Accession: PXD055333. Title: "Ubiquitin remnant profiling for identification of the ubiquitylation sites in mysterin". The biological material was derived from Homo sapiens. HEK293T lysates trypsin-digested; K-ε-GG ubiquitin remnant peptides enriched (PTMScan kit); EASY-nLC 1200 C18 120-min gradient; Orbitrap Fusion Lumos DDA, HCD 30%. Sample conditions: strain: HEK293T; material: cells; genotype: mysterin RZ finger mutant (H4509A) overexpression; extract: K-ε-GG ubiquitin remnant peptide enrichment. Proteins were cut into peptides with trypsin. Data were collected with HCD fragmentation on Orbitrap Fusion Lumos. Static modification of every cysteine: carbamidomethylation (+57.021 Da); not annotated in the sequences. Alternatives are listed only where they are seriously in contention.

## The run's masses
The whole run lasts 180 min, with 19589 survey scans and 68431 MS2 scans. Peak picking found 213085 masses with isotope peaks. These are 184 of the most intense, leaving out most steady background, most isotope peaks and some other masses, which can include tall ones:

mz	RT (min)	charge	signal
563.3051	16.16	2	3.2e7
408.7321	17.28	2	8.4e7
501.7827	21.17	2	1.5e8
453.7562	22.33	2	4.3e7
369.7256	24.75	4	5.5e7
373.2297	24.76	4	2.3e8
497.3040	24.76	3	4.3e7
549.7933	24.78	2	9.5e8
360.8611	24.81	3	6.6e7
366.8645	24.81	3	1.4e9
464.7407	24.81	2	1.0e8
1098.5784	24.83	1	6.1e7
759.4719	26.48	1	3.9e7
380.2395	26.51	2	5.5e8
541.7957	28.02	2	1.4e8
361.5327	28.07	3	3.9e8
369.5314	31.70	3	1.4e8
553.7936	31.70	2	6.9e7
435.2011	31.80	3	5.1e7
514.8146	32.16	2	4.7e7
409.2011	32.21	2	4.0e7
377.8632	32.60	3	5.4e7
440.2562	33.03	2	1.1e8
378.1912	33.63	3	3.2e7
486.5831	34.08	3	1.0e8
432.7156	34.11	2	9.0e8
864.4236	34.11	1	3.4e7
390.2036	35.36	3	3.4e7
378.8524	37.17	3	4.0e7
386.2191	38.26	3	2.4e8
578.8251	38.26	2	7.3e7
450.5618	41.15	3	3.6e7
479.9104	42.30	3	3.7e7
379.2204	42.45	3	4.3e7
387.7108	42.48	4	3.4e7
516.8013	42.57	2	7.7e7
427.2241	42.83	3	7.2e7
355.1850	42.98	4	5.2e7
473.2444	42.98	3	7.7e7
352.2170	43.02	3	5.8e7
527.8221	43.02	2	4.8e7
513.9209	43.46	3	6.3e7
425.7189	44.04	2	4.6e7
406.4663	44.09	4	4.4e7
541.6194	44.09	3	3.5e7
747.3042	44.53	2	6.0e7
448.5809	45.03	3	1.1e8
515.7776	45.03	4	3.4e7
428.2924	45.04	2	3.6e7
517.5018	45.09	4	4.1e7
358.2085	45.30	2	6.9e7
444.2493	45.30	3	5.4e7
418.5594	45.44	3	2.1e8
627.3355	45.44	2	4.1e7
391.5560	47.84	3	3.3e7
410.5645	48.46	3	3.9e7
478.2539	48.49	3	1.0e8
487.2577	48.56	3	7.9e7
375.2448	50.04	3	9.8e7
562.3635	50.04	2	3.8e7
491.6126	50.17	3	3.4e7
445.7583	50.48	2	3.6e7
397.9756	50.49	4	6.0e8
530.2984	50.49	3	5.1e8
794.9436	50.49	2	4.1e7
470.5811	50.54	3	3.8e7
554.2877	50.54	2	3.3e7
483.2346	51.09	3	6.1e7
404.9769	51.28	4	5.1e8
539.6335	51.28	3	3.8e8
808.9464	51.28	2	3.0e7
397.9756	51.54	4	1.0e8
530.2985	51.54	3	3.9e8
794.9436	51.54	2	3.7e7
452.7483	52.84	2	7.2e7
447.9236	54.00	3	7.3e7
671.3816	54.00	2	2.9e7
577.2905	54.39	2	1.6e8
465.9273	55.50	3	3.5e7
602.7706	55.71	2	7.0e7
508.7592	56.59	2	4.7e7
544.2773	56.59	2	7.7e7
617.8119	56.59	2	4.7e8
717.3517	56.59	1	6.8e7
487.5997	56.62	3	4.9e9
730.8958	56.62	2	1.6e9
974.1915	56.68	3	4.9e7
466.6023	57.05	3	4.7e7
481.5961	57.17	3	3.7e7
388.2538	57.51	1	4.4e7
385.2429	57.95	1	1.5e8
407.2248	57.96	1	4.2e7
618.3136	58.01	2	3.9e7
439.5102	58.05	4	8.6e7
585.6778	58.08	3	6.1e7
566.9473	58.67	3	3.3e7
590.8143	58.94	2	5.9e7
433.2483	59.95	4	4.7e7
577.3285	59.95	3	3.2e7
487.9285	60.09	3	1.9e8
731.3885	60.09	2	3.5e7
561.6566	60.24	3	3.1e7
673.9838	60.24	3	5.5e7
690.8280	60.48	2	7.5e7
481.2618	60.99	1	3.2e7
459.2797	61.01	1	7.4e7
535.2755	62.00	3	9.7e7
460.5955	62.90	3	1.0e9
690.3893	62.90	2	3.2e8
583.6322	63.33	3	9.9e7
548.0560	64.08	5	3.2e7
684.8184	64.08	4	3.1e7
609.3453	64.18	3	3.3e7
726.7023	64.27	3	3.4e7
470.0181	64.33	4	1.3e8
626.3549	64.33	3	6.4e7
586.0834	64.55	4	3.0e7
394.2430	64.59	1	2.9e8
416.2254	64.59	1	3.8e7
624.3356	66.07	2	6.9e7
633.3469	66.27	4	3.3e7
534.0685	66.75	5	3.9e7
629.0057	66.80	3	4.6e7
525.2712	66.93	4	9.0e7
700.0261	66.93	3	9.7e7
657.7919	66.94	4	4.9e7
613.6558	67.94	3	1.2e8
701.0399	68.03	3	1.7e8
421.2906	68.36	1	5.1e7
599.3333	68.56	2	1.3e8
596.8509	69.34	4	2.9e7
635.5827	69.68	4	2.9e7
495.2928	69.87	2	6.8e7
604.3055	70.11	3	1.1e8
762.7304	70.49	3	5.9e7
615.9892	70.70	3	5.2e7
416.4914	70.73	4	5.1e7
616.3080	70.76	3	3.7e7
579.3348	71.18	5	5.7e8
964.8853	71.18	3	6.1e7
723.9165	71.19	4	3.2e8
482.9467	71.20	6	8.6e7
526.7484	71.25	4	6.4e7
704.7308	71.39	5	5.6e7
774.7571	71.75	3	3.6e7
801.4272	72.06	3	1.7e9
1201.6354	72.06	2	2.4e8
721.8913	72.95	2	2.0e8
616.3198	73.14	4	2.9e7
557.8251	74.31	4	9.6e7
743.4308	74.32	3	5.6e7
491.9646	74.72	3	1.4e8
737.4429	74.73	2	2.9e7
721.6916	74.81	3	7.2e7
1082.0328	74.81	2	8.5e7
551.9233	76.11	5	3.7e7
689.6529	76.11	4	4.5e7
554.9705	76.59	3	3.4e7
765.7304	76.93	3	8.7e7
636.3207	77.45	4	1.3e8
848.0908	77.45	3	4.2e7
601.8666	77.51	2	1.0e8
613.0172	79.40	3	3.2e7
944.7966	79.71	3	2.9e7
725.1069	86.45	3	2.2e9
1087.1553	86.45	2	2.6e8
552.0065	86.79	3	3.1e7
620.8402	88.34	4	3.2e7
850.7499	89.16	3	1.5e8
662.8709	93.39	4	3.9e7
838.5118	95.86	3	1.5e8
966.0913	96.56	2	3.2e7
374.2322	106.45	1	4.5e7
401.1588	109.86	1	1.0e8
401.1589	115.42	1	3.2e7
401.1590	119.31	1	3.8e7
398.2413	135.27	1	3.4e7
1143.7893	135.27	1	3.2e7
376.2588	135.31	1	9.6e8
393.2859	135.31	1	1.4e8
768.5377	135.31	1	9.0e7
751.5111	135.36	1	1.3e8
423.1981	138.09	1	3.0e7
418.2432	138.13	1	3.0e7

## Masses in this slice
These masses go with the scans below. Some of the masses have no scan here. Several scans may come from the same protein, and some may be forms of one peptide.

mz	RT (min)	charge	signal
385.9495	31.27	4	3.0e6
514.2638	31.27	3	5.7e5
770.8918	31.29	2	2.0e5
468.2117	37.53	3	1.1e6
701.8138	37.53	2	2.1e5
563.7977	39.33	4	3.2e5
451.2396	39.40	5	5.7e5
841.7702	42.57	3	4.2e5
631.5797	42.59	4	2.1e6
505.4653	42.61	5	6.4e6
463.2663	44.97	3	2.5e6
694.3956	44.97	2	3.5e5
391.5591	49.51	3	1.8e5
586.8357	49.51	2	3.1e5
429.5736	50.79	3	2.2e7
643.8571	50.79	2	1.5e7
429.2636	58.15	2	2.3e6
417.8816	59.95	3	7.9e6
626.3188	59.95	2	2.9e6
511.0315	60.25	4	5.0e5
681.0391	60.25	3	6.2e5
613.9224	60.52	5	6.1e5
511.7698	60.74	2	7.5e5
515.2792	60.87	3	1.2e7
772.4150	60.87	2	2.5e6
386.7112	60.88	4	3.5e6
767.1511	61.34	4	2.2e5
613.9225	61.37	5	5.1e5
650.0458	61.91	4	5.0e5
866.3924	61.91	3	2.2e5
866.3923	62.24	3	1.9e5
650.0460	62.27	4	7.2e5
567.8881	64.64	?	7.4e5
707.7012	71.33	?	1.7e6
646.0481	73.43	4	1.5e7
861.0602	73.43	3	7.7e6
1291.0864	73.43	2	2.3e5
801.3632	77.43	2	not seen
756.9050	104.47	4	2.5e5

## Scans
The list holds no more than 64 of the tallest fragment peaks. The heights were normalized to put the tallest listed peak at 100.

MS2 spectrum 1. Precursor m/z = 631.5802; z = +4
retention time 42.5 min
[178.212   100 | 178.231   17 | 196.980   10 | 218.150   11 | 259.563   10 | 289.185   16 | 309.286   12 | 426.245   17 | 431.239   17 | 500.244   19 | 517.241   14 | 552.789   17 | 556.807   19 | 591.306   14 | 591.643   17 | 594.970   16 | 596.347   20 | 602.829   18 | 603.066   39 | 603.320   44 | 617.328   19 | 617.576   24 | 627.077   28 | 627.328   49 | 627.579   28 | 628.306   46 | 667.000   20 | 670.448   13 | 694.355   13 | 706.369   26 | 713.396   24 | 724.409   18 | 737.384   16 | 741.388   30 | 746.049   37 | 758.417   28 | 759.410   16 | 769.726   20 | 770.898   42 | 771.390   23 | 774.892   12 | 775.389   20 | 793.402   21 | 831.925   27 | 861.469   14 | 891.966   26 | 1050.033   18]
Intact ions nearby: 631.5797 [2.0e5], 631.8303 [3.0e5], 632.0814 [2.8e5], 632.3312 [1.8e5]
Peptide call: DRVEQIK(gg)EYHHLHQAVHAAK
Estimated confidence: 99%
Marked peaks:
m/z 218.150: y2
m/z 289.185: y3
m/z 426.245: y4
m/z 431.239: y8^2
m/z 500.244: b4
m/z 594.970: y14^3
m/z 596.347: y6
m/z 627.077: prec-H2O^4
m/z 627.328: prec-NH3^4
m/z 627.579: prec-NH3^4 iso1
m/z 628.306: b5
m/z 667.000: b15^3
m/z 706.369: y12^2
m/z 713.396: a6
m/z 724.409: y7
m/z 741.388: b6
m/z 770.898: y13^2
m/z 775.389: b11^2
m/z 831.925: b12^2
m/z 861.469: y8
m/z 891.966: y14^2

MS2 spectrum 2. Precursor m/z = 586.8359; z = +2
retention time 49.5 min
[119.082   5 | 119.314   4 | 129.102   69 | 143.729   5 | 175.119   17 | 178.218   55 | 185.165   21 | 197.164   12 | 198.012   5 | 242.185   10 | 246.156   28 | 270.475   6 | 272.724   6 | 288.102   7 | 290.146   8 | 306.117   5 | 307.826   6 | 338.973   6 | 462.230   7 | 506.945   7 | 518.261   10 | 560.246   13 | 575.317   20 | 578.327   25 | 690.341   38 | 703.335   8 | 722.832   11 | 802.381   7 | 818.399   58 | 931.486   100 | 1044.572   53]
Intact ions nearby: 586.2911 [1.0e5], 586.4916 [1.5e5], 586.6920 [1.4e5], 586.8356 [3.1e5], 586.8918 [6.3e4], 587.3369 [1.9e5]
Peptide call: KLLQDISEAR
Estimated confidence: 99%
Marked peaks:
m/z 175.119: y1
m/z 242.185: b2
m/z 246.156: y2
m/z 462.230: y4
m/z 575.317: y5
m/z 578.327: prec-NH3^2
m/z 690.341: y6
m/z 818.399: y7
m/z 931.486: y8
m/z 1044.572: y9

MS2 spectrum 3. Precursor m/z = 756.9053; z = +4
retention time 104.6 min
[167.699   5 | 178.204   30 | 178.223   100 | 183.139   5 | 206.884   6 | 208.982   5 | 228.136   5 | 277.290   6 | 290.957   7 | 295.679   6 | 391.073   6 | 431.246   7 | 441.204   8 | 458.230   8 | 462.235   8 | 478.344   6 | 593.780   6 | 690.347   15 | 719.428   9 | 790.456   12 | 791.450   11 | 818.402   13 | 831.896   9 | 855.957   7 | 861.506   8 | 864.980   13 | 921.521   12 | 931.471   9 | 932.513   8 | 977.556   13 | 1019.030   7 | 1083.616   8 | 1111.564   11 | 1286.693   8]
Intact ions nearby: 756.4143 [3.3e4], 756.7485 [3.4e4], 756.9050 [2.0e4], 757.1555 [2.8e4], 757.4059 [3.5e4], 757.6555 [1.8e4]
Peptide call: ETLDQINQELIQAK(gg)K(gg)LLQDISEAR
Estimated confidence: 25%
Marked peaks:
m/z 441.204: b4-H2O
m/z 462.235: y4
m/z 690.347: y6
m/z 791.450: y12-H2O^2
m/z 818.402: y7
m/z 855.957: y13-NH3^2
m/z 931.471: y8
m/z 977.556: y15^2
m/z 1286.693: y10

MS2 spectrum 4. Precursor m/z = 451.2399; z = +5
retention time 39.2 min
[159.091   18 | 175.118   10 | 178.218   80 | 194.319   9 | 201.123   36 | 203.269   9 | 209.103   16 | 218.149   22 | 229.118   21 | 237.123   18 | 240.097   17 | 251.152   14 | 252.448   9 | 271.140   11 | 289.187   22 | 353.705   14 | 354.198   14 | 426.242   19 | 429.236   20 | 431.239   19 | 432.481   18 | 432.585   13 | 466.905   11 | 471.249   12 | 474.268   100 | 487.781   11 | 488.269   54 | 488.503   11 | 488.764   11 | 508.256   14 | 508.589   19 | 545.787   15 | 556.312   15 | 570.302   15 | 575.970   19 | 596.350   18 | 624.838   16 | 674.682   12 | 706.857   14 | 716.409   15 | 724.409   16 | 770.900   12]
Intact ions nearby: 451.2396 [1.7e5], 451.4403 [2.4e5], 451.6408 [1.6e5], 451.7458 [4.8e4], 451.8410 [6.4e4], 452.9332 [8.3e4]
Compared with scan 1, the neutral mass is about 271.13 Da lighter. Recurring here: that scan's y2, y3, y4, y6, y7 and y8^2. Shifted by that mass: scan 1's b4 to 229.118 (b2 here).
Peptide call: VEQIK(gg)EYHHLHQAVHAAK
Estimated confidence: 99%
Marked peaks:
m/z 201.123: a2
m/z 218.149: y2
m/z 229.118: b2
m/z 289.187: y3
m/z 354.198: y7-NH3^2
m/z 426.242: y4
m/z 431.239: y8^2
m/z 471.249: y12^3
m/z 487.781: y9^2
m/z 556.312: y10^2
m/z 596.350: y6
m/z 624.838: y11^2
m/z 724.409: y7

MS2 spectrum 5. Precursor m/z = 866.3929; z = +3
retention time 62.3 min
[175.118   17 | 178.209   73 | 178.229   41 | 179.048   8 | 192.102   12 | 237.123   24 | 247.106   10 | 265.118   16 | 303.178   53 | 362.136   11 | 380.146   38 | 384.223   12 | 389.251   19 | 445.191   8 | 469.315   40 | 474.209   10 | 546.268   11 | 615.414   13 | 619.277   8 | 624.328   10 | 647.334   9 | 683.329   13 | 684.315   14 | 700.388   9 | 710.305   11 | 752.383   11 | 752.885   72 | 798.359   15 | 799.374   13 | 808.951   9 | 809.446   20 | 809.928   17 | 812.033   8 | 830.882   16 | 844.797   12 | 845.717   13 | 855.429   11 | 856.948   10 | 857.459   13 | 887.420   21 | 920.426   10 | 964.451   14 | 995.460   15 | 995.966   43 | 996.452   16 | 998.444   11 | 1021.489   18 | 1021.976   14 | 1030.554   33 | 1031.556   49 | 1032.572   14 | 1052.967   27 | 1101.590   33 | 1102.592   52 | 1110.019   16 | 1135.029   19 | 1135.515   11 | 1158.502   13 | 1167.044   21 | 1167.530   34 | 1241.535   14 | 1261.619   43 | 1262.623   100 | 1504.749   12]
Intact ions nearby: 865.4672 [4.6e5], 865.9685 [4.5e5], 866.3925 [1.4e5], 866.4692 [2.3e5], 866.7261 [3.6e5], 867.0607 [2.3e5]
Peptide call: YTDLDSELK(gg)IM(ox)CTVDHQDQR
Estimated confidence: 99%
Marked peaks:
m/z 175.118: y1
m/z 237.123: a2
m/z 247.106: b2-H2O
m/z 265.118: b2
m/z 303.178: y2
m/z 362.136: b3-H2O
m/z 380.146: b3
m/z 445.191: internal TDLD
m/z 469.315: internal LK(gg)I
m/z 546.268: y4
m/z 683.329: y5
m/z 798.359: y6
m/z 812.033: y19^3
m/z 830.882: y12^2
m/z 855.429: y13-CH4SO^2
m/z 887.420: y13^2
m/z 995.460: y15^2
m/z 1052.967: y16^2
m/z 1135.029: y18-CH4SO^2
m/z 1158.502: y9
m/z 1167.044: y18^2
m/z 1241.535: y10-CH4SO

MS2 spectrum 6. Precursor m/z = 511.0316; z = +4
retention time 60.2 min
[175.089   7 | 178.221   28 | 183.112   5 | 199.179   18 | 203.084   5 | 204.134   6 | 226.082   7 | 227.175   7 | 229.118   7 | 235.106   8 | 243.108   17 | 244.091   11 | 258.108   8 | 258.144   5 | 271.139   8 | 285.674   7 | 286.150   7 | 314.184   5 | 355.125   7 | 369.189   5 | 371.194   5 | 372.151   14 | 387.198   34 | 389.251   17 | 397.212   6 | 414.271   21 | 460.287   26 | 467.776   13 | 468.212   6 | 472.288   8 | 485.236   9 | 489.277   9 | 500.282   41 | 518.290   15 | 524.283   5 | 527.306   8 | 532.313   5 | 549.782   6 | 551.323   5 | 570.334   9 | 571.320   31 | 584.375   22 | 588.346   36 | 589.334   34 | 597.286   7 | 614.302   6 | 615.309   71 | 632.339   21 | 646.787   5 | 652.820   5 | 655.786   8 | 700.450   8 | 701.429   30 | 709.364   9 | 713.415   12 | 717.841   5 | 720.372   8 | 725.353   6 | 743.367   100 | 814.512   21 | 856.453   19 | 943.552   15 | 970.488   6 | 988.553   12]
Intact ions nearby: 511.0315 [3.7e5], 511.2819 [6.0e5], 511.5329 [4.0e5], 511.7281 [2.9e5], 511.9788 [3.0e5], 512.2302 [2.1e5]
Peptide call: RETLDQINQELIQAK(gg)K
Estimated confidence: 99%
Marked peaks:
m/z 199.179: internal LI-CO
m/z 227.175: internal LI
m/z 229.118: internal LD
m/z 243.108: internal NQ
m/z 244.091: internal DQ
m/z 258.108: internal QE
m/z 286.150: b2
m/z 314.184: internal AK(gg)
m/z 369.189: b3-H2O
m/z 371.194: internal QEL
m/z 372.151: internal NQE
m/z 387.198: b3
m/z 389.251: y2
m/z 460.287: y3
m/z 472.288: a4
m/z 485.236: internal INQE
m/z 500.282: b4
m/z 527.306: y8-H2O^2
m/z 549.782: b9^2
m/z 570.334: y4-H2O
m/z 571.320: y4-NH3
m/z 588.346: y4
m/z 614.302: b10^2
m/z 615.309: b5
m/z 632.339: b15^3
m/z 701.429: y5
m/z 725.353: b6-H2O
m/z 743.367: b6
m/z 814.512: y6
m/z 856.453: b7
m/z 943.552: y7
m/z 970.488: b8

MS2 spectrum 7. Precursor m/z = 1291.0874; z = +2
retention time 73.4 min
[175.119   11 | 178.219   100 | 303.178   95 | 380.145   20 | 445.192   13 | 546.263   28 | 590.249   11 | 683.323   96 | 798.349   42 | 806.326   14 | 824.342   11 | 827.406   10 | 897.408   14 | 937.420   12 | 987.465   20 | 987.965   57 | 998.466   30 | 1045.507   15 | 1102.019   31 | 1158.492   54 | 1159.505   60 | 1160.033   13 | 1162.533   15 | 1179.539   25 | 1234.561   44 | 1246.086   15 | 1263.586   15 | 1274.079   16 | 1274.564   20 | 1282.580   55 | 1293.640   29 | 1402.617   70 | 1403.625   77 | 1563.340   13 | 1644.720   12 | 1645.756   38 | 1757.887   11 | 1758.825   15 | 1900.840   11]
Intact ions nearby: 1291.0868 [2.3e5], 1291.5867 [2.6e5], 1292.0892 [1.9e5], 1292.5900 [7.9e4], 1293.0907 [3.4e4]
Relative to scan 5, the neutral mass is about 16.00 Da lighter. The peaks in common include that scan's b3, y1, y2, y4, y5, y6 and y9. Shifted by that mass, divided by the ion's charge: that scan's y15^2 to 987.465.
Peptide call: YTDLDSELK(gg)IMCTVDHQDQR
Estimated confidence: 99%
Marked peaks:
m/z 175.119: y1
m/z 303.178: y2
m/z 380.145: b3
m/z 445.192: internal TDLD
m/z 546.263: y4
m/z 590.249: b5-H2O
m/z 683.323: y5
m/z 798.349: y6
m/z 806.326: b7-H2O
m/z 824.342: b7
m/z 897.408: y7
m/z 937.420: b8
m/z 987.465: y15^2
m/z 998.466: y8
m/z 1158.492: y9
m/z 1159.505: y9 iso1
m/z 1162.533: b9-NH3
m/z 1179.539: b9
m/z 1282.580: prec-NH3^2
m/z 1402.617: y11
m/z 1403.625: y11 iso1

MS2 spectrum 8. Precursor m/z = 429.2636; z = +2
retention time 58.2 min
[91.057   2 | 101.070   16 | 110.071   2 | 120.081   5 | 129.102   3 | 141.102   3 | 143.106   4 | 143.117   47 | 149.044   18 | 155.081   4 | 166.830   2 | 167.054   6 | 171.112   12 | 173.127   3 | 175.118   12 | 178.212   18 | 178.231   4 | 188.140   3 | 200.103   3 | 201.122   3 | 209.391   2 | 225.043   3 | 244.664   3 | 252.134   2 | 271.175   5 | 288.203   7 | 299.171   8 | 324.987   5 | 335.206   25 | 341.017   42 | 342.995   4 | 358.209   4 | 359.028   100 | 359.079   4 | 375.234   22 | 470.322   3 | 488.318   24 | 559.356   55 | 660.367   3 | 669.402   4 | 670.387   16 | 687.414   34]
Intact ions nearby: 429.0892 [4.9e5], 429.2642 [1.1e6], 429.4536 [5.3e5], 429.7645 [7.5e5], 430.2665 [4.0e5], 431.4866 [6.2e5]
Peptide call: GLQALSLR
Estimated confidence: 99%
Marked peaks:
m/z 101.070: imm Q
m/z 143.117: a2
m/z 171.112: b2
m/z 173.127: internal LS-CO
m/z 175.118: y1
m/z 200.103: internal QA
m/z 201.122: internal LS
m/z 244.664: y4^2
m/z 271.175: a3
m/z 288.203: y2
m/z 299.171: b3
m/z 335.206: y6-H2O^2
m/z 358.209: y3-NH3
m/z 375.234: y3
m/z 488.318: y4
m/z 559.356: y5
m/z 669.402: y6-H2O
m/z 670.387: y6-NH3
m/z 687.414: y6

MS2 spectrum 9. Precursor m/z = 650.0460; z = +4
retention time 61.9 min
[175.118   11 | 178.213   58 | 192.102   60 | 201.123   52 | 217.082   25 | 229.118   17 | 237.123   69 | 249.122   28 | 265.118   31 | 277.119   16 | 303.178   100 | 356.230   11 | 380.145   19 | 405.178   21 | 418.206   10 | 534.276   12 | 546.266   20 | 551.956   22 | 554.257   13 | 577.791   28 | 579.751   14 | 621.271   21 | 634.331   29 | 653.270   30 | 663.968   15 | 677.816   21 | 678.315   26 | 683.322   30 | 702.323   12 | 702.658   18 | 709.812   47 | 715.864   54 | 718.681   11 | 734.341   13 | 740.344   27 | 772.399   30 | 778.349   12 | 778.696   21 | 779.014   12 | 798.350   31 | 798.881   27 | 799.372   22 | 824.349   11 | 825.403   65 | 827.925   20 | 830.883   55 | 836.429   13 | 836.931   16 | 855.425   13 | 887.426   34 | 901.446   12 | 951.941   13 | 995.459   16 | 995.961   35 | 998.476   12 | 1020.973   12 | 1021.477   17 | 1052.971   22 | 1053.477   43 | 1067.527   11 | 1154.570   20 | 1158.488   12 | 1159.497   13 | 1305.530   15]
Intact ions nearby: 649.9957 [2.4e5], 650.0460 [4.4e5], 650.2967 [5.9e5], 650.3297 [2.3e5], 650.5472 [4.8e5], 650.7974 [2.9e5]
Same neutral mass as scan 5, at another charge and at about the same time. The peaks in common include that scan's y4, y5, y6, y9, y12^2, y13^2, y15^2 and y16^2.
Peptide call: YTDLDSELK(gg)IM(ox)CTVDHQDQR
Estimated confidence: 99%
Marked peaks:
m/z 175.118: y1
m/z 237.123: a2
m/z 265.118: b2
m/z 303.178: y2
m/z 380.145: b3
m/z 418.206: y3
m/z 546.266: y4
m/z 554.257: y12^3
m/z 579.751: y9^2
m/z 621.271: y10-CH4SO^2
m/z 653.270: y10^2
m/z 663.968: y15^3
m/z 677.816: y11-CH4SO^2
m/z 678.315: y11-CH4SO^2 iso1
m/z 683.322: y5
m/z 702.323: y16^3
m/z 702.658: y16^3 iso1
m/z 709.812: y11^2
m/z 778.349: y18^3
m/z 798.350: y6
m/z 798.881: y12-CH4SO^2
m/z 830.883: y12^2
m/z 855.425: y13-CH4SO^2
m/z 887.426: y13^2
m/z 951.941: y14^2
m/z 995.459: y15^2
m/z 995.961: y15^2 iso1
m/z 998.476: y8
m/z 1020.973: y16-CH4SO^2
m/z 1021.477: y16-CH4SO^2 iso1
m/z 1052.971: y16^2
m/z 1053.477: y16^2 iso1
m/z 1158.488: y9
m/z 1159.497: y9 iso1
m/z 1305.530: y10

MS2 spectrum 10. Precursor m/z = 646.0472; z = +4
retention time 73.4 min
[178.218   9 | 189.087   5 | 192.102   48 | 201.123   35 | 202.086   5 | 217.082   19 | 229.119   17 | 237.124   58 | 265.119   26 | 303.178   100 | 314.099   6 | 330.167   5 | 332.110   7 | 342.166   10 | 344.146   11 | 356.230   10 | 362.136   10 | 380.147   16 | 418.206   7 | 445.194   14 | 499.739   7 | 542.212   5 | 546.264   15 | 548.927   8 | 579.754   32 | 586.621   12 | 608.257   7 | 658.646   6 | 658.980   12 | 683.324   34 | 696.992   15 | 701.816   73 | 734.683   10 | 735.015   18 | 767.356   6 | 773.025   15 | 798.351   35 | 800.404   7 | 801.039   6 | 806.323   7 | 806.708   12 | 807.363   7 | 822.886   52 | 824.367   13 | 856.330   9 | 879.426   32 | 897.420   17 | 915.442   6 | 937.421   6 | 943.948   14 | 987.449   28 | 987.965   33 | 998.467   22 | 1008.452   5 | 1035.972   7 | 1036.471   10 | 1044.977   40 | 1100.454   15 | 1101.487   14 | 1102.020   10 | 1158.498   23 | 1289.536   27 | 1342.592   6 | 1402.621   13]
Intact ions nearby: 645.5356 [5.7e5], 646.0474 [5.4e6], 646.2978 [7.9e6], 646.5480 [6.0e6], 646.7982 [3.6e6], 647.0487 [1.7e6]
Same neutral mass as scan 7, in a different charge state and at about the same time. The peaks in common include that scan's y2, y4, y5, y6, y7, y8, y9 and y11.
Peptide call: YTDLDSELK(gg)IMCTVDHQDQR
Estimated confidence: 99%
Marked peaks:
m/z 189.087: internal TD-CO
m/z 201.123: internal TV
m/z 217.082: internal TD
m/z 229.119: internal DL
m/z 237.124: a2
m/z 265.119: b2
m/z 303.178: y2
m/z 314.099: internal DSE-H2O
m/z 330.167: internal TDL
m/z 332.110: internal DSE
m/z 342.166: y5^2
m/z 344.146: internal DLD
m/z 356.230: internal LK(gg)
m/z 362.136: b3-H2O
m/z 380.147: b3
m/z 418.206: y3
m/z 445.194: internal TDLD
m/z 499.739: y8^2
m/z 546.264: y4
m/z 548.927: y12^3
m/z 579.754: y9^2
m/z 586.621: y13^3
m/z 608.257: b5
m/z 658.646: y15^3
m/z 658.980: y15^3 iso1
m/z 683.324: y5
m/z 696.992: y16^3
m/z 701.816: y11^2
m/z 734.683: y17^3
m/z 735.015: y17^3 iso1
m/z 773.025: y18^3
m/z 798.351: y6
m/z 806.323: b7-H2O
m/z 806.708: y19^3
m/z 822.886: y12^2
m/z 879.426: y13^2
m/z 897.420: y7
m/z 937.421: b8
m/z 943.948: y14^2
m/z 998.467: y8
m/z 1035.972: y16-H2O^2
m/z 1036.471: y16-NH3^2
m/z 1044.977: y16^2
m/z 1158.498: y9
m/z 1289.536: y10
m/z 1402.621: y11

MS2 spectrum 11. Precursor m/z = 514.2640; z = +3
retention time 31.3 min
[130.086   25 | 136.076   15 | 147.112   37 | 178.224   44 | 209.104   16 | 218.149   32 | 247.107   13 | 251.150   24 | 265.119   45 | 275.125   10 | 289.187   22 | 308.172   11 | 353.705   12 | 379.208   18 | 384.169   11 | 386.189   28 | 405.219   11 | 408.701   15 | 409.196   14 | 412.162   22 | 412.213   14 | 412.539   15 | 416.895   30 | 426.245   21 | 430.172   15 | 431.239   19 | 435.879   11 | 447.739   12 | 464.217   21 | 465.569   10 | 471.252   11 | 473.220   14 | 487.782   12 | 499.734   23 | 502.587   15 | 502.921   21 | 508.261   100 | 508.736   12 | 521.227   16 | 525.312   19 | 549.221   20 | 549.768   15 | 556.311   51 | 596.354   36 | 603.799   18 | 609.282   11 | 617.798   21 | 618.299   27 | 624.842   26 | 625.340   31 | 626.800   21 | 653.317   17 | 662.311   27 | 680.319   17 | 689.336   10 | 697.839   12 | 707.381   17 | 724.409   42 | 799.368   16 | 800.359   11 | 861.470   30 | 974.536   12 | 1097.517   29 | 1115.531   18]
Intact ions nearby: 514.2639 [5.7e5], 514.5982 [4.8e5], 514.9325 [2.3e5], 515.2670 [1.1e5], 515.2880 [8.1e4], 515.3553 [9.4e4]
Against scan 4, this peptide measures about 711.39 Da lighter. The peaks in common include scan 4's y4, y6, y7, y8^2, y9^2, y10^2, y11^2 and y12^3.
Peptide call: EYHHLHQAVHAAK
Estimated confidence: 99%
Marked peaks:
m/z 130.086: y1-NH3
m/z 136.076: imm Y
m/z 147.112: y1
m/z 209.104: internal HA
m/z 218.149: y2
m/z 251.150: internal HL
m/z 265.119: a2
m/z 275.125: internal HH
m/z 289.187: y3
m/z 308.172: internal AVH
m/z 379.208: internal LHQ
m/z 409.196: b6^2
m/z 412.162: b3-H2O
m/z 416.895: y11^3
m/z 426.245: y4
m/z 430.172: b3
m/z 431.239: y8^2
m/z 464.217: b7-H2O^2
m/z 471.252: y12^3
m/z 473.220: b7^2
m/z 487.782: y9^2
m/z 499.734: b8-H2O^2
m/z 508.261: prec-H2O^3
m/z 508.736: b8^2
m/z 525.312: y5
m/z 549.221: b4-H2O
m/z 549.768: b9-NH3^2
m/z 556.311: y10^2
m/z 596.354: y6
m/z 617.798: b10-H2O^2
m/z 618.299: b10-NH3^2
m/z 624.842: y11^2
m/z 625.340: y11^2 iso1
m/z 626.800: b10^2
m/z 653.317: b11-H2O^2
m/z 662.311: b11^2
m/z 680.319: b5
m/z 689.336: b12-NH3^2
m/z 697.839: b12^2
m/z 707.381: y7-NH3
m/z 724.409: y7
m/z 799.368: b6-H2O
m/z 861.470: y8
m/z 974.536: y9
m/z 1097.517: b9-H2O
m/z 1115.531: b9

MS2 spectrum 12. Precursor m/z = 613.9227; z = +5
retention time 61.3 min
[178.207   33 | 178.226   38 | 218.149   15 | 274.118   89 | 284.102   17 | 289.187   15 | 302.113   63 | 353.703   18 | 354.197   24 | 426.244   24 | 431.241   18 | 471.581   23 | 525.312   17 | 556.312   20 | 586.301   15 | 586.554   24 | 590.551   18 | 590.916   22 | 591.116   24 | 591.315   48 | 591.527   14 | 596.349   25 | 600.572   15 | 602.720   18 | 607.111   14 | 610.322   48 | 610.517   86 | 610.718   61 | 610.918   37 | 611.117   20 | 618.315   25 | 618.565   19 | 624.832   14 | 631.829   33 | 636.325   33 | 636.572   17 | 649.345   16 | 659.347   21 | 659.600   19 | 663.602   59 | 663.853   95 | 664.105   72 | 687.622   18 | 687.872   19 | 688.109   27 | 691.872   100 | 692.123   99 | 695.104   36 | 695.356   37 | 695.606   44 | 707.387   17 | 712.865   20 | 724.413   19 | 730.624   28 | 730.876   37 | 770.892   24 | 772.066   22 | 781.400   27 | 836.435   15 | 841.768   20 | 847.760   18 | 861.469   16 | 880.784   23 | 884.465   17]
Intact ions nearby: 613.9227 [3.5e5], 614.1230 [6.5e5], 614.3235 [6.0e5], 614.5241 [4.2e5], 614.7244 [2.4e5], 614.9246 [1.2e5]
Against scan 1, this peptide measures about 542.29 Da heavier. Shared peaks include scan 1's y2, y3, y4, y6, y7, y8, y8^2 and y13^2. Moved by the same mass, divided by the ion's charge: scan 1's b15^3 to 847.760 (b19^3 here).
Peptide call: DWIK(gg)DRVEQIKEYHHLHQAVHAAK
Estimated confidence: 55%
Alternative assignments: DWIKDRVEQIK(gg)EYHHLHQAVHAAK (prob. 40%)
The doubt is over which residue is modified.
Marked peaks, assuming the first:
m/z 218.149: y2
m/z 274.118: a2
m/z 284.102: b2-H2O
m/z 289.187: y3
m/z 302.113: b2
m/z 354.197: y7-NH3^2
m/z 426.244: y4
m/z 431.241: y8^2
m/z 525.312: y5
m/z 556.312: y10^2
m/z 590.916: y23^5
m/z 591.116: y23^5 iso1
m/z 591.315: y23^5 iso2
m/z 596.349: y6
m/z 610.322: prec-H2O^5
m/z 610.517: prec-NH3^5
m/z 610.718: prec-NH3^5 iso1
m/z 610.918: prec-NH3^5 iso2
m/z 611.117: prec-NH3^5 iso3
m/z 624.832: y11^2
m/z 707.387: y7-NH3
m/z 724.413: y7
m/z 770.892: y13^2
m/z 781.400: b17^3
m/z 847.760: b19^3
m/z 861.469: y8
m/z 880.784: b20^3
m/z 884.465: y21^3

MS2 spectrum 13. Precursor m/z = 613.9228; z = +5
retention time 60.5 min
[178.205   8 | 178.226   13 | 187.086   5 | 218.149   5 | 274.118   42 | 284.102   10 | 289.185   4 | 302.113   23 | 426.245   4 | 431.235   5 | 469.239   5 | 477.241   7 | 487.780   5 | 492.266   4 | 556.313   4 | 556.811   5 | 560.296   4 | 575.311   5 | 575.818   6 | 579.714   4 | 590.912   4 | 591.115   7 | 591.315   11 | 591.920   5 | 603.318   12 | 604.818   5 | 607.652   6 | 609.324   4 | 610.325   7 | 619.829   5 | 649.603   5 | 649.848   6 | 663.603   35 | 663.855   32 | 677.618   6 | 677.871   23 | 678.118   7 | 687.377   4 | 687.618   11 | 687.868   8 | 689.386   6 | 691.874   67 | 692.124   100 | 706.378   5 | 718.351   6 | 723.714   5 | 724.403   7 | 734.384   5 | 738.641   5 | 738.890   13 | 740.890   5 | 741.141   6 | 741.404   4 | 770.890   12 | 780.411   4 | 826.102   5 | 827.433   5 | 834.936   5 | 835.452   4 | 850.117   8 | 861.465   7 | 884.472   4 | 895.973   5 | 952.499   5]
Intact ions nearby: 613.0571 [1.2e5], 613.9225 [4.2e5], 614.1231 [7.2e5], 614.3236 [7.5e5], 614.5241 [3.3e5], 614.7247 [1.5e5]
Relative to scan 1, the neutral mass is about 542.29 Da heavier. The peaks in common include that scan's y2, y3, y4, y7, y8, y8^2, y12^2 and y13^2.
Peptide call: DWIK(gg)DRVEQIKEYHHLHQAVHAAK
Estimated confidence: 80%
Alternative assignments: DWIKDRVEQIK(gg)EYHHLHQAVHAAK (prob. 20%)
The doubt is over which residue is modified.
Marked peaks, assuming the first:
m/z 218.149: y2
m/z 274.118: a2
m/z 284.102: b2-H2O
m/z 289.185: y3
m/z 302.113: b2
m/z 426.245: y4
m/z 431.235: y8^2
m/z 487.780: y9^2
m/z 556.313: y10^2
m/z 556.811: y10^2 iso1
m/z 590.912: y23^5
m/z 591.115: y23^5 iso1
m/z 591.315: y23^5 iso2
m/z 610.325: prec-H2O^5
m/z 706.378: y12^2
m/z 724.403: y7
m/z 770.890: y13^2
m/z 834.936: y14^2
m/z 861.465: y8
m/z 884.472: y21^3

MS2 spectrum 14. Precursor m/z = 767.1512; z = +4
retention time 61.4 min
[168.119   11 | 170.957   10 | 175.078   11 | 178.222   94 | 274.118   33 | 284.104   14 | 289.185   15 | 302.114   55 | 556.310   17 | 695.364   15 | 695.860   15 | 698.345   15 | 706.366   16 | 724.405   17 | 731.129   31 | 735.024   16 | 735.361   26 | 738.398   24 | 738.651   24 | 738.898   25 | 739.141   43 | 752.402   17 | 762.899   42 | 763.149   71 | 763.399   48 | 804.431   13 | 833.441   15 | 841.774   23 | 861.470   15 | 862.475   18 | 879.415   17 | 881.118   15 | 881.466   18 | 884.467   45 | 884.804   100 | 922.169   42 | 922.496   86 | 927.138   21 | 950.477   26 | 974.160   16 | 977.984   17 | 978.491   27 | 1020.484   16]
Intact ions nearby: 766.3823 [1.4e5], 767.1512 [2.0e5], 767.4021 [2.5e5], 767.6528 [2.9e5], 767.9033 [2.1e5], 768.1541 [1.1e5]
Compared with scan 1, the neutral mass is about 542.28 Da heavier. Shared peaks include that scan's y3, y7, y8 and y12^2.
Peptide call: DWIKDRVEQIK(gg)EYHHLHQAVHAAK
Estimated confidence: 60%
Alternative assignments: DWIK(gg)DRVEQIKEYHHLHQAVHAAK (prob. 30%)
The doubt is over which residue is modified.
Marked peaks, assuming the first:
m/z 274.118: a2
m/z 284.104: b2-H2O
m/z 289.185: y3
m/z 302.114: b2
m/z 556.310: y10^2
m/z 706.366: y12^2
m/z 724.405: y7
m/z 762.899: prec-NH3^4
m/z 763.149: prec-NH3^4 iso1
m/z 763.399: b11^2
m/z 841.774: y20^3
m/z 861.470: y8
m/z 884.467: y21^3
m/z 884.804: y21^3 iso1
m/z 922.169: y22^3
m/z 922.496: y22^3 iso1
m/z 977.984: b14^2
m/z 978.491: b14^2 iso1

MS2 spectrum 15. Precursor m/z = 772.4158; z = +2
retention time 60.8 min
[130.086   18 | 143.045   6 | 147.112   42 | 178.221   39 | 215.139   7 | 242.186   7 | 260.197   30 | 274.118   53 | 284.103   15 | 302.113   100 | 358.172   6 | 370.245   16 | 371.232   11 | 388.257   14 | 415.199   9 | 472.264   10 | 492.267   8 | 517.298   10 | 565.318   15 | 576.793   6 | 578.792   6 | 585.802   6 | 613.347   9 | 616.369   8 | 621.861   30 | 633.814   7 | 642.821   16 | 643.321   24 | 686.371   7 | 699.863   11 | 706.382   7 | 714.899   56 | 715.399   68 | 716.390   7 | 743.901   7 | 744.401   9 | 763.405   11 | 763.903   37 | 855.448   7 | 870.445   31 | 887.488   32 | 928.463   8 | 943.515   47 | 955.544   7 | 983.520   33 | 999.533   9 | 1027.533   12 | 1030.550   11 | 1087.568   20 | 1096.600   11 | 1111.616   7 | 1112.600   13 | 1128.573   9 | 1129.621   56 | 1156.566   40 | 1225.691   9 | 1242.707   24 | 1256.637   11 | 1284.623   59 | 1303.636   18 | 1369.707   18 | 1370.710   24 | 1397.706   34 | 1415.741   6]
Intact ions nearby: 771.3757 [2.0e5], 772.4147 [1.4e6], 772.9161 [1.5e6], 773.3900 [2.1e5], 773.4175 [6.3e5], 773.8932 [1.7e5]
Peptide call: DWIK(gg)DRVEQIK
Estimated confidence: 99%
Marked peaks:
m/z 130.086: y1-NH3
m/z 147.112: y1
m/z 242.186: y2-H2O
m/z 260.197: y2
m/z 274.118: a2
m/z 284.103: b2-H2O
m/z 302.113: b2
m/z 358.172: internal K(gg)D
m/z 370.245: y3-H2O
m/z 371.232: y3-NH3
m/z 388.257: y3
m/z 415.199: b3
m/z 517.298: y4
m/z 565.318: y8^2
m/z 578.792: b8^2
m/z 613.347: y9-NH3^2
m/z 616.369: y5
m/z 621.861: y9^2
m/z 633.814: b9-H2O^2
m/z 642.821: b9^2
m/z 643.321: b9^2 iso1
m/z 706.382: y10-NH3^2
m/z 714.899: y10^2
m/z 715.399: y10^2 iso1
m/z 763.405: prec-H2O^2
m/z 763.903: prec-NH3^2
m/z 887.488: y7
m/z 928.463: b6
m/z 999.533: a7
m/z 1027.533: b7
m/z 1111.616: y8-H2O
m/z 1112.600: y8-NH3
m/z 1128.573: a8
m/z 1129.621: y8
m/z 1156.566: b8
m/z 1225.691: y9-NH3
m/z 1242.707: y9
m/z 1256.637: a9
m/z 1284.623: b9
m/z 1397.706: b10

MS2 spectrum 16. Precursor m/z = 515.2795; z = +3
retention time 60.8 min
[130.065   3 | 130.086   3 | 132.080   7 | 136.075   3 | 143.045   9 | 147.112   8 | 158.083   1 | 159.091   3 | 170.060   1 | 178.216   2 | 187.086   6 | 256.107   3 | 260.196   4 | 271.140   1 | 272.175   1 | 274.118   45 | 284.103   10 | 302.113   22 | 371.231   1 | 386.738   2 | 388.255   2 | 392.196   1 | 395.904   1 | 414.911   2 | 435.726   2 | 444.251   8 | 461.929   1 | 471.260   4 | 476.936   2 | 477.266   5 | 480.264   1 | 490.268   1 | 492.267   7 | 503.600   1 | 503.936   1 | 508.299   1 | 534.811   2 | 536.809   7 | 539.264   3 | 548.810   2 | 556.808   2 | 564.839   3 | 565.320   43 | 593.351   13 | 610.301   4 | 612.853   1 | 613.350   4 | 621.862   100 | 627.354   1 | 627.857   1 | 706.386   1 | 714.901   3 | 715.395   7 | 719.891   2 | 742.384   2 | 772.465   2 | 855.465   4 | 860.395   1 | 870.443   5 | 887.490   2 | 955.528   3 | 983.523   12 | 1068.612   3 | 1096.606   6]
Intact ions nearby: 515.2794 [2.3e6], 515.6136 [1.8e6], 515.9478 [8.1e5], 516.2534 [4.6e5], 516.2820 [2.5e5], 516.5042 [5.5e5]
The same neutral mass as scan 15, at another charge and at about the same time. Recurring here: that scan's b2, y1, y2, y3, y7, y8^2, y9^2 and y10^2.
Peptide call: DWIK(gg)DRVEQIK
Estimated confidence: 99%
Marked peaks:
m/z 130.086: y1-NH3
m/z 147.112: y1
m/z 159.091: imm W
m/z 260.196: y2
m/z 274.118: a2
m/z 284.103: b2-H2O
m/z 302.113: b2
m/z 371.231: y3-NH3
m/z 386.738: y6^2
m/z 388.255: y3
m/z 414.911: y9^3
m/z 444.251: y7^2
m/z 471.260: internal IK(gg)D
m/z 476.936: y10^3
m/z 556.808: y8-NH3^2
m/z 565.320: y8^2
m/z 612.853: y9-H2O^2
m/z 613.350: y9-NH3^2
m/z 621.862: y9^2
m/z 627.354: internal IK(gg)DR
m/z 706.386: y10-NH3^2
m/z 714.901: y10^2
m/z 772.465: y6
m/z 887.490: y7

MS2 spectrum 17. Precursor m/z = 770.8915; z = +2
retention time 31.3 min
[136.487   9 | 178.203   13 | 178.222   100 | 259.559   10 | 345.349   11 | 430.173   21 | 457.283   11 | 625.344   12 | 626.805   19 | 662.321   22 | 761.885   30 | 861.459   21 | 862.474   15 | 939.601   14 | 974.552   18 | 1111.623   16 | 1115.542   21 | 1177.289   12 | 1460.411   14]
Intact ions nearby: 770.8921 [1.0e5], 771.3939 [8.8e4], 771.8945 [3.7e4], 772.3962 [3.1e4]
The same neutral mass as scan 11, in a different charge state and at about the same time. Shared peaks include scan 11's b3, b9, b10^2, b11^2, y8 and y9.
Peptide call: EYHHLHQAVHAAK
Estimated confidence: 99%
Marked peaks:
m/z 430.173: b3
m/z 626.805: b10^2
m/z 662.321: b11^2
m/z 761.885: prec-H2O^2
m/z 861.459: y8
m/z 974.552: y9
m/z 1111.623: y10
m/z 1115.542: b9

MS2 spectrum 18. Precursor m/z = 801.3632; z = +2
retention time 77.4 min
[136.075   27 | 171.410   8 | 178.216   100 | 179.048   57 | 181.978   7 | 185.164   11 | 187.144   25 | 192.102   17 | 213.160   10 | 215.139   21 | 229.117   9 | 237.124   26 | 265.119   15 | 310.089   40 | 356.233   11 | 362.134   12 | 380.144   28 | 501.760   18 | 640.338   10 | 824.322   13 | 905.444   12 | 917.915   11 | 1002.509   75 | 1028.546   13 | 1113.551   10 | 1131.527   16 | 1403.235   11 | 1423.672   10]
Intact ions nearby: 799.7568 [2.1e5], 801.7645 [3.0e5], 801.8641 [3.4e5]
Compared with scan 10, the neutral mass is about 979.45 Da lighter. Recurring here: scan 10's b2 and b3. Moved by the same mass: that scan's y9 to 179.048 (y1 here), y10 to 310.089 (y2 here).
Peptide call: YTDLDSELK(gg)IMC
Estimated confidence: 90%
Marked peaks:
m/z 136.075: imm Y
m/z 179.048: y1
m/z 237.124: a2
m/z 265.119: b2
m/z 310.089: y2
m/z 362.134: b3-H2O
m/z 380.144: b3
m/z 824.322: b7
m/z 1423.672: b11

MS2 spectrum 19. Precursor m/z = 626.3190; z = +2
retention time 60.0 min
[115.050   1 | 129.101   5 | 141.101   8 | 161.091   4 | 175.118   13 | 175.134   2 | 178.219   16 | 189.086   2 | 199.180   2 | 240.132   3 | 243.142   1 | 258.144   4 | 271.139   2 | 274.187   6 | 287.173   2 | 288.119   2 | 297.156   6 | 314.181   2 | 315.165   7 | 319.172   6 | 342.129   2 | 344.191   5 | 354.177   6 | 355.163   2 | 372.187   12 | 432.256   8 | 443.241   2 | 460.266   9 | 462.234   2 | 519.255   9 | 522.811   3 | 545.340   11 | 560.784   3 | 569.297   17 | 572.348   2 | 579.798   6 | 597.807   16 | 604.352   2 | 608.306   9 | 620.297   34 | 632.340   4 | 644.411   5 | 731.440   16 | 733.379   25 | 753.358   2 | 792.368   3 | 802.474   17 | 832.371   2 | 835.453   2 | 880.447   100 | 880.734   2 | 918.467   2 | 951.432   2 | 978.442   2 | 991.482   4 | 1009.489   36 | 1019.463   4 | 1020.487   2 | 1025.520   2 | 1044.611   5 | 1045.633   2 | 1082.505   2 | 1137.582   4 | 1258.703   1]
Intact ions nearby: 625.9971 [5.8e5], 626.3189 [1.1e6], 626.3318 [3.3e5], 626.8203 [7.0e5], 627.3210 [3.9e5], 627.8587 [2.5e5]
Peptide call: K(gg)EFICWVR
Estimated confidence: 99%
Marked peaks:
m/z 175.118: y1
m/z 274.187: y2
m/z 344.191: a2
m/z 354.177: b2-H2O
m/z 355.163: b2-NH3
m/z 372.187: b2
m/z 443.241: y3-NH3
m/z 460.266: y3
m/z 519.255: b3
m/z 620.297: y4
m/z 632.340: b4
m/z 733.379: y5
m/z 792.368: b5
m/z 880.447: y6
m/z 978.442: b6
m/z 991.482: y7-H2O
m/z 1009.489: y7

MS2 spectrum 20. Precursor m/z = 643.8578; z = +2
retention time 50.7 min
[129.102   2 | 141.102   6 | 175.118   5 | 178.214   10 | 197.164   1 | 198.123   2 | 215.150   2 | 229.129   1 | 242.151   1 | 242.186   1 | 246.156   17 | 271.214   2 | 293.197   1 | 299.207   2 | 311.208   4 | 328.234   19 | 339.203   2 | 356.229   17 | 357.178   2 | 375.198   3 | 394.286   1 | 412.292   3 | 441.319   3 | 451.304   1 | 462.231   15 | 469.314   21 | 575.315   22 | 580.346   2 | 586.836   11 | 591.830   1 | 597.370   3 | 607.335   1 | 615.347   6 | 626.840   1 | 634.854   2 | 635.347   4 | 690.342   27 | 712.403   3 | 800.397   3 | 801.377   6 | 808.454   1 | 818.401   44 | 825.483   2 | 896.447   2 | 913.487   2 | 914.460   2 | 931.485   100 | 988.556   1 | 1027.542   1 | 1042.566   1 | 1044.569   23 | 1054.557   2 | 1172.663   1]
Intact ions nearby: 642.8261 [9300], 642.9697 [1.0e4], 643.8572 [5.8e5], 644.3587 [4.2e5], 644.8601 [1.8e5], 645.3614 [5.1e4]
Compared with scan 2, this peptide measures about 114.04 Da heavier. Recurring here: that scan's y1, y2, y4, y5, y6, y7, y8 and y9. Shifted by that mass: scan 2's b2 to 356.229.
Peptide call: K(gg)LLQDISEAR
Estimated confidence: 99%
Marked peaks:
m/z 175.118: y1
m/z 215.150: a1
m/z 229.129: y2-NH3
m/z 242.151: internal LQ
m/z 246.156: y2
m/z 328.234: a2
m/z 339.203: b2-NH3
m/z 356.229: b2
m/z 357.178: internal LQD
m/z 375.198: y3
m/z 441.319: a3
m/z 451.304: b3-H2O
m/z 462.231: y4
m/z 469.314: b3
m/z 575.315: y5
m/z 580.346: b4-NH3
m/z 597.370: b4
m/z 634.854: prec-H2O^2
m/z 635.347: prec-NH3^2
m/z 690.342: y6
m/z 712.403: b5
m/z 800.397: y7-H2O
m/z 801.377: y7-NH3
m/z 808.454: b6-NH3
m/z 818.401: y7
m/z 825.483: b6
m/z 914.460: y8-NH3
m/z 931.485: y8
m/z 1027.542: y9-NH3
m/z 1044.569: y9

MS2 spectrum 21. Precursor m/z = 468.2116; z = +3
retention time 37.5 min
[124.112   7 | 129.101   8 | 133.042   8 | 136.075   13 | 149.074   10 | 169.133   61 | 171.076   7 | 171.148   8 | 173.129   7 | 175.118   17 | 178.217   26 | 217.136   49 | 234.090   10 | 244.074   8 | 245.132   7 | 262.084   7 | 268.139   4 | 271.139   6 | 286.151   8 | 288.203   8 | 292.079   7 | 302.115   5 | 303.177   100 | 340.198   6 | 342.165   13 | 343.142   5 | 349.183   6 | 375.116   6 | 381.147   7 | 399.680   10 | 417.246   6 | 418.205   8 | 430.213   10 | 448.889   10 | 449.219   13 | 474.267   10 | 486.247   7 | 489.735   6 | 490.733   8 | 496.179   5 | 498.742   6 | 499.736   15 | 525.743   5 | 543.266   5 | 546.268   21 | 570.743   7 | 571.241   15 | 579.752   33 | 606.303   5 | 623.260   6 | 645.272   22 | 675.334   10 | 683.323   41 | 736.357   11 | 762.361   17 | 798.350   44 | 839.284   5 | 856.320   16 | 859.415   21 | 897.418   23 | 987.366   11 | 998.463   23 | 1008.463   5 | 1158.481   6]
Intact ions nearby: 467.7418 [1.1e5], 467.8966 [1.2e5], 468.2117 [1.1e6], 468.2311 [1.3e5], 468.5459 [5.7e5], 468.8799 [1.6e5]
Against scan 10, this peptide measures about 1178.55 Da lighter. Shared peaks include scan 10's y4, y5, y5^2, y6, y7, y8, y8^2 and y9^2.
Peptide call: IMCTVDHQDQR
Estimated confidence: 99%
Marked peaks:
m/z 133.042: imm C(cam)
m/z 175.118: y1
m/z 217.136: a2
m/z 234.090: internal CT-CO
m/z 244.074: internal CT-H2O
m/z 245.132: b2
m/z 262.084: internal CT
m/z 286.151: y2-NH3
m/z 292.079: internal MC
m/z 303.177: y2
m/z 342.165: y5^2
m/z 399.680: y6^2
m/z 418.205: y3
m/z 490.733: y8-H2O^2
m/z 496.179: internal DHQD
m/z 499.736: y8^2
m/z 546.268: y4
m/z 570.743: y9-H2O^2
m/z 571.241: y9-NH3^2
m/z 579.752: y9^2
m/z 645.272: y10^2
m/z 683.323: y5
m/z 798.350: y6
m/z 897.418: y7
m/z 998.463: y8

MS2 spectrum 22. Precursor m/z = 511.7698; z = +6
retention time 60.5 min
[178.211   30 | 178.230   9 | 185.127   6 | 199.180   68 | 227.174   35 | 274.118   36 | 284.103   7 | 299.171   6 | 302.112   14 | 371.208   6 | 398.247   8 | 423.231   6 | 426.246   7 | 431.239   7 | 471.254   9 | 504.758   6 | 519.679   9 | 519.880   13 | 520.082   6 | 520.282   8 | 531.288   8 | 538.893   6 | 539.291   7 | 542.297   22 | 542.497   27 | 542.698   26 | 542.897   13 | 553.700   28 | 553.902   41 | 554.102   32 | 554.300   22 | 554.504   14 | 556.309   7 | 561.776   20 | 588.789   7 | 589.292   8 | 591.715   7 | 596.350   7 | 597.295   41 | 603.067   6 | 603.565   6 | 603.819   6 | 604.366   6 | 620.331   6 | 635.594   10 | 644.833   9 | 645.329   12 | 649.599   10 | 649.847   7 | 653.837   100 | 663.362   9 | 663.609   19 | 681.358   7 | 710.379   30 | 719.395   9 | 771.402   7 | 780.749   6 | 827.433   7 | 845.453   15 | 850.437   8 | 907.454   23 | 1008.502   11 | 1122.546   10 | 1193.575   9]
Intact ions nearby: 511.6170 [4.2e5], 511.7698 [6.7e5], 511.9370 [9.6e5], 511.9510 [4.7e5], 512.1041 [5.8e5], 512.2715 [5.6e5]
Peptide call: DWIKDRVEQIK(gg)EYHHLHQAVHAAK
Estimated confidence: 50%
Alternative assignments: DWIK(gg)DRVEQIKEYHHLHQAVHAAK (prob. 40%)
The doubt is over which residue is modified.
Marked peaks, assuming the first:
m/z 274.118: a2
m/z 284.103: b2-H2O
m/z 302.112: b2
m/z 371.208: y10^3
m/z 426.246: y4
m/z 431.239: y8^2
m/z 471.254: y12^3
m/z 556.309: y10^2
m/z 596.350: y6

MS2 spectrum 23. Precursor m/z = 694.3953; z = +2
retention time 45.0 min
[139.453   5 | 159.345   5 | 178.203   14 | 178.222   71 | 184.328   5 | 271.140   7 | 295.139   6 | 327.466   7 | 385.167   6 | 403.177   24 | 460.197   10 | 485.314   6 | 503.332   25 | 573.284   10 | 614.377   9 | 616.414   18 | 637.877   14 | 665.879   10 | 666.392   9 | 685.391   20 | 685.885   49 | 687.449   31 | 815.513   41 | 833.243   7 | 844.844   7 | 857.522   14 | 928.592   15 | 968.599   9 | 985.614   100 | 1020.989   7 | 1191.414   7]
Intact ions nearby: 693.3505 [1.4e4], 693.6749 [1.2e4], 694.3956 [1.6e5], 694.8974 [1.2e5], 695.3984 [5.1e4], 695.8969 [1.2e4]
Peptide call: CK(gg)GLQALSLRK
Estimated confidence: 99%
Marked peaks:
m/z 385.167: b2-H2O
m/z 403.177: b2
m/z 460.197: b3
m/z 485.314: y4-H2O
m/z 503.332: y4
m/z 573.284: b4
m/z 614.377: y10^2
m/z 616.414: y5
m/z 685.391: prec-H2O^2
m/z 685.885: prec-NH3^2
m/z 687.449: y6
m/z 815.513: y7
m/z 928.592: y8
m/z 968.599: y9-NH3
m/z 985.614: y9

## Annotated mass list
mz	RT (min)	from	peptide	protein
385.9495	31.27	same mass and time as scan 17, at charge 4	EYHHLHQAVHAAK	RNF213
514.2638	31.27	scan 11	EYHHLHQAVHAAK	RNF213
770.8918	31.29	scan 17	EYHHLHQAVHAAK	RNF213
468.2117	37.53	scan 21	IMCTVDHQDQR	RNF213
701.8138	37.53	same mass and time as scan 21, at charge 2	IMCTVDHQDQR	RNF213
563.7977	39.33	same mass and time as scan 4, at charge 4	VEQIK(gg)EYHHLHQAVHAAK	RNF213
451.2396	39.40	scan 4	VEQIK(gg)EYHHLHQAVHAAK	RNF213
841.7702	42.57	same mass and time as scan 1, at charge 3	DRVEQIK(gg)EYHHLHQAVHAAK	RNF213
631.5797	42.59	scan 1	DRVEQIK(gg)EYHHLHQAVHAAK	RNF213
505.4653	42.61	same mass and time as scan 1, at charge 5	DRVEQIK(gg)EYHHLHQAVHAAK	RNF213
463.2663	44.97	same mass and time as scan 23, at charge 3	CK(gg)GLQALSLRK	RNF213
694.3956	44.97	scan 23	CK(gg)GLQALSLRK	RNF213
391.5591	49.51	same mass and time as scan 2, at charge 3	KLLQDISEAR	RNF213
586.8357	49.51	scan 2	KLLQDISEAR	RNF213
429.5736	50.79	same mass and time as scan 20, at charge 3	K(gg)LLQDISEAR	RNF213
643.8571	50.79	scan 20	K(gg)LLQDISEAR	RNF213
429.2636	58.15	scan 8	GLQALSLR	RNF213
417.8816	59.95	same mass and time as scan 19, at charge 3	K(gg)EFICWVR	RNF213
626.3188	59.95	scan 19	K(gg)EFICWVR	RNF213
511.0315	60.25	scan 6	RETLDQINQELIQAK(gg)K	RNF213
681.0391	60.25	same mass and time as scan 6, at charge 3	RETLDQINQELIQAK(gg)K	RNF213
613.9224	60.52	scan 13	DWIK(gg)DRVEQIKEYHHLHQAVHAAK (site uncertain)	RNF213
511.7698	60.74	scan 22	DWIKDRVEQIK(gg)EYHHLHQAVHAAK (site uncertain)	RNF213
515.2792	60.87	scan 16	DWIK(gg)DRVEQIK	RNF213
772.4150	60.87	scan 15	DWIK(gg)DRVEQIK	RNF213
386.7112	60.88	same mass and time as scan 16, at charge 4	DWIK(gg)DRVEQIK	RNF213
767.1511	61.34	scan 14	DWIKDRVEQIK(gg)EYHHLHQAVHAAK (site uncertain)	RNF213
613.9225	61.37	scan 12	DWIK(gg)DRVEQIKEYHHLHQAVHAAK (site uncertain)	RNF213
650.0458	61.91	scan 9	YTDLDSELK(gg)IM(ox)CTVDHQDQR	RNF213
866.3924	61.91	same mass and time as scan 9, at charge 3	YTDLDSELK(gg)IM(ox)CTVDHQDQR	RNF213
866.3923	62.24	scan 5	YTDLDSELK(gg)IM(ox)CTVDHQDQR	RNF213
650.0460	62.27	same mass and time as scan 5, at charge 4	YTDLDSELK(gg)IM(ox)CTVDHQDQR	RNF213
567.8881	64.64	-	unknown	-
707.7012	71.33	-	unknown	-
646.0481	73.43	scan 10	YTDLDSELK(gg)IMCTVDHQDQR	RNF213
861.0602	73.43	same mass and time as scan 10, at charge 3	YTDLDSELK(gg)IMCTVDHQDQR	RNF213
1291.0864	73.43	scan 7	YTDLDSELK(gg)IMCTVDHQDQR	RNF213
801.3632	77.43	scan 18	YTDLDSELK(gg)IMC	RNF213
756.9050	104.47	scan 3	ETLDQINQELIQAK(gg)K(gg)LLQDISEAR (only a guess)	RNF213, if the peptide is right

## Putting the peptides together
- Scans 1, 2, 4, 5, 6, 7, 8, 9, 10, 11, 12, 13, 14, 15, 16, 17, 18, 19, 20, 21, 22 and 23: 13 peptides of E3 ubiquitin-protein ligase RNF213 (RNF213, Q63HN8). These scans cover residues 1314-1357 and 1390-1432 of its 5207 residues. Scan 3 may belong here too.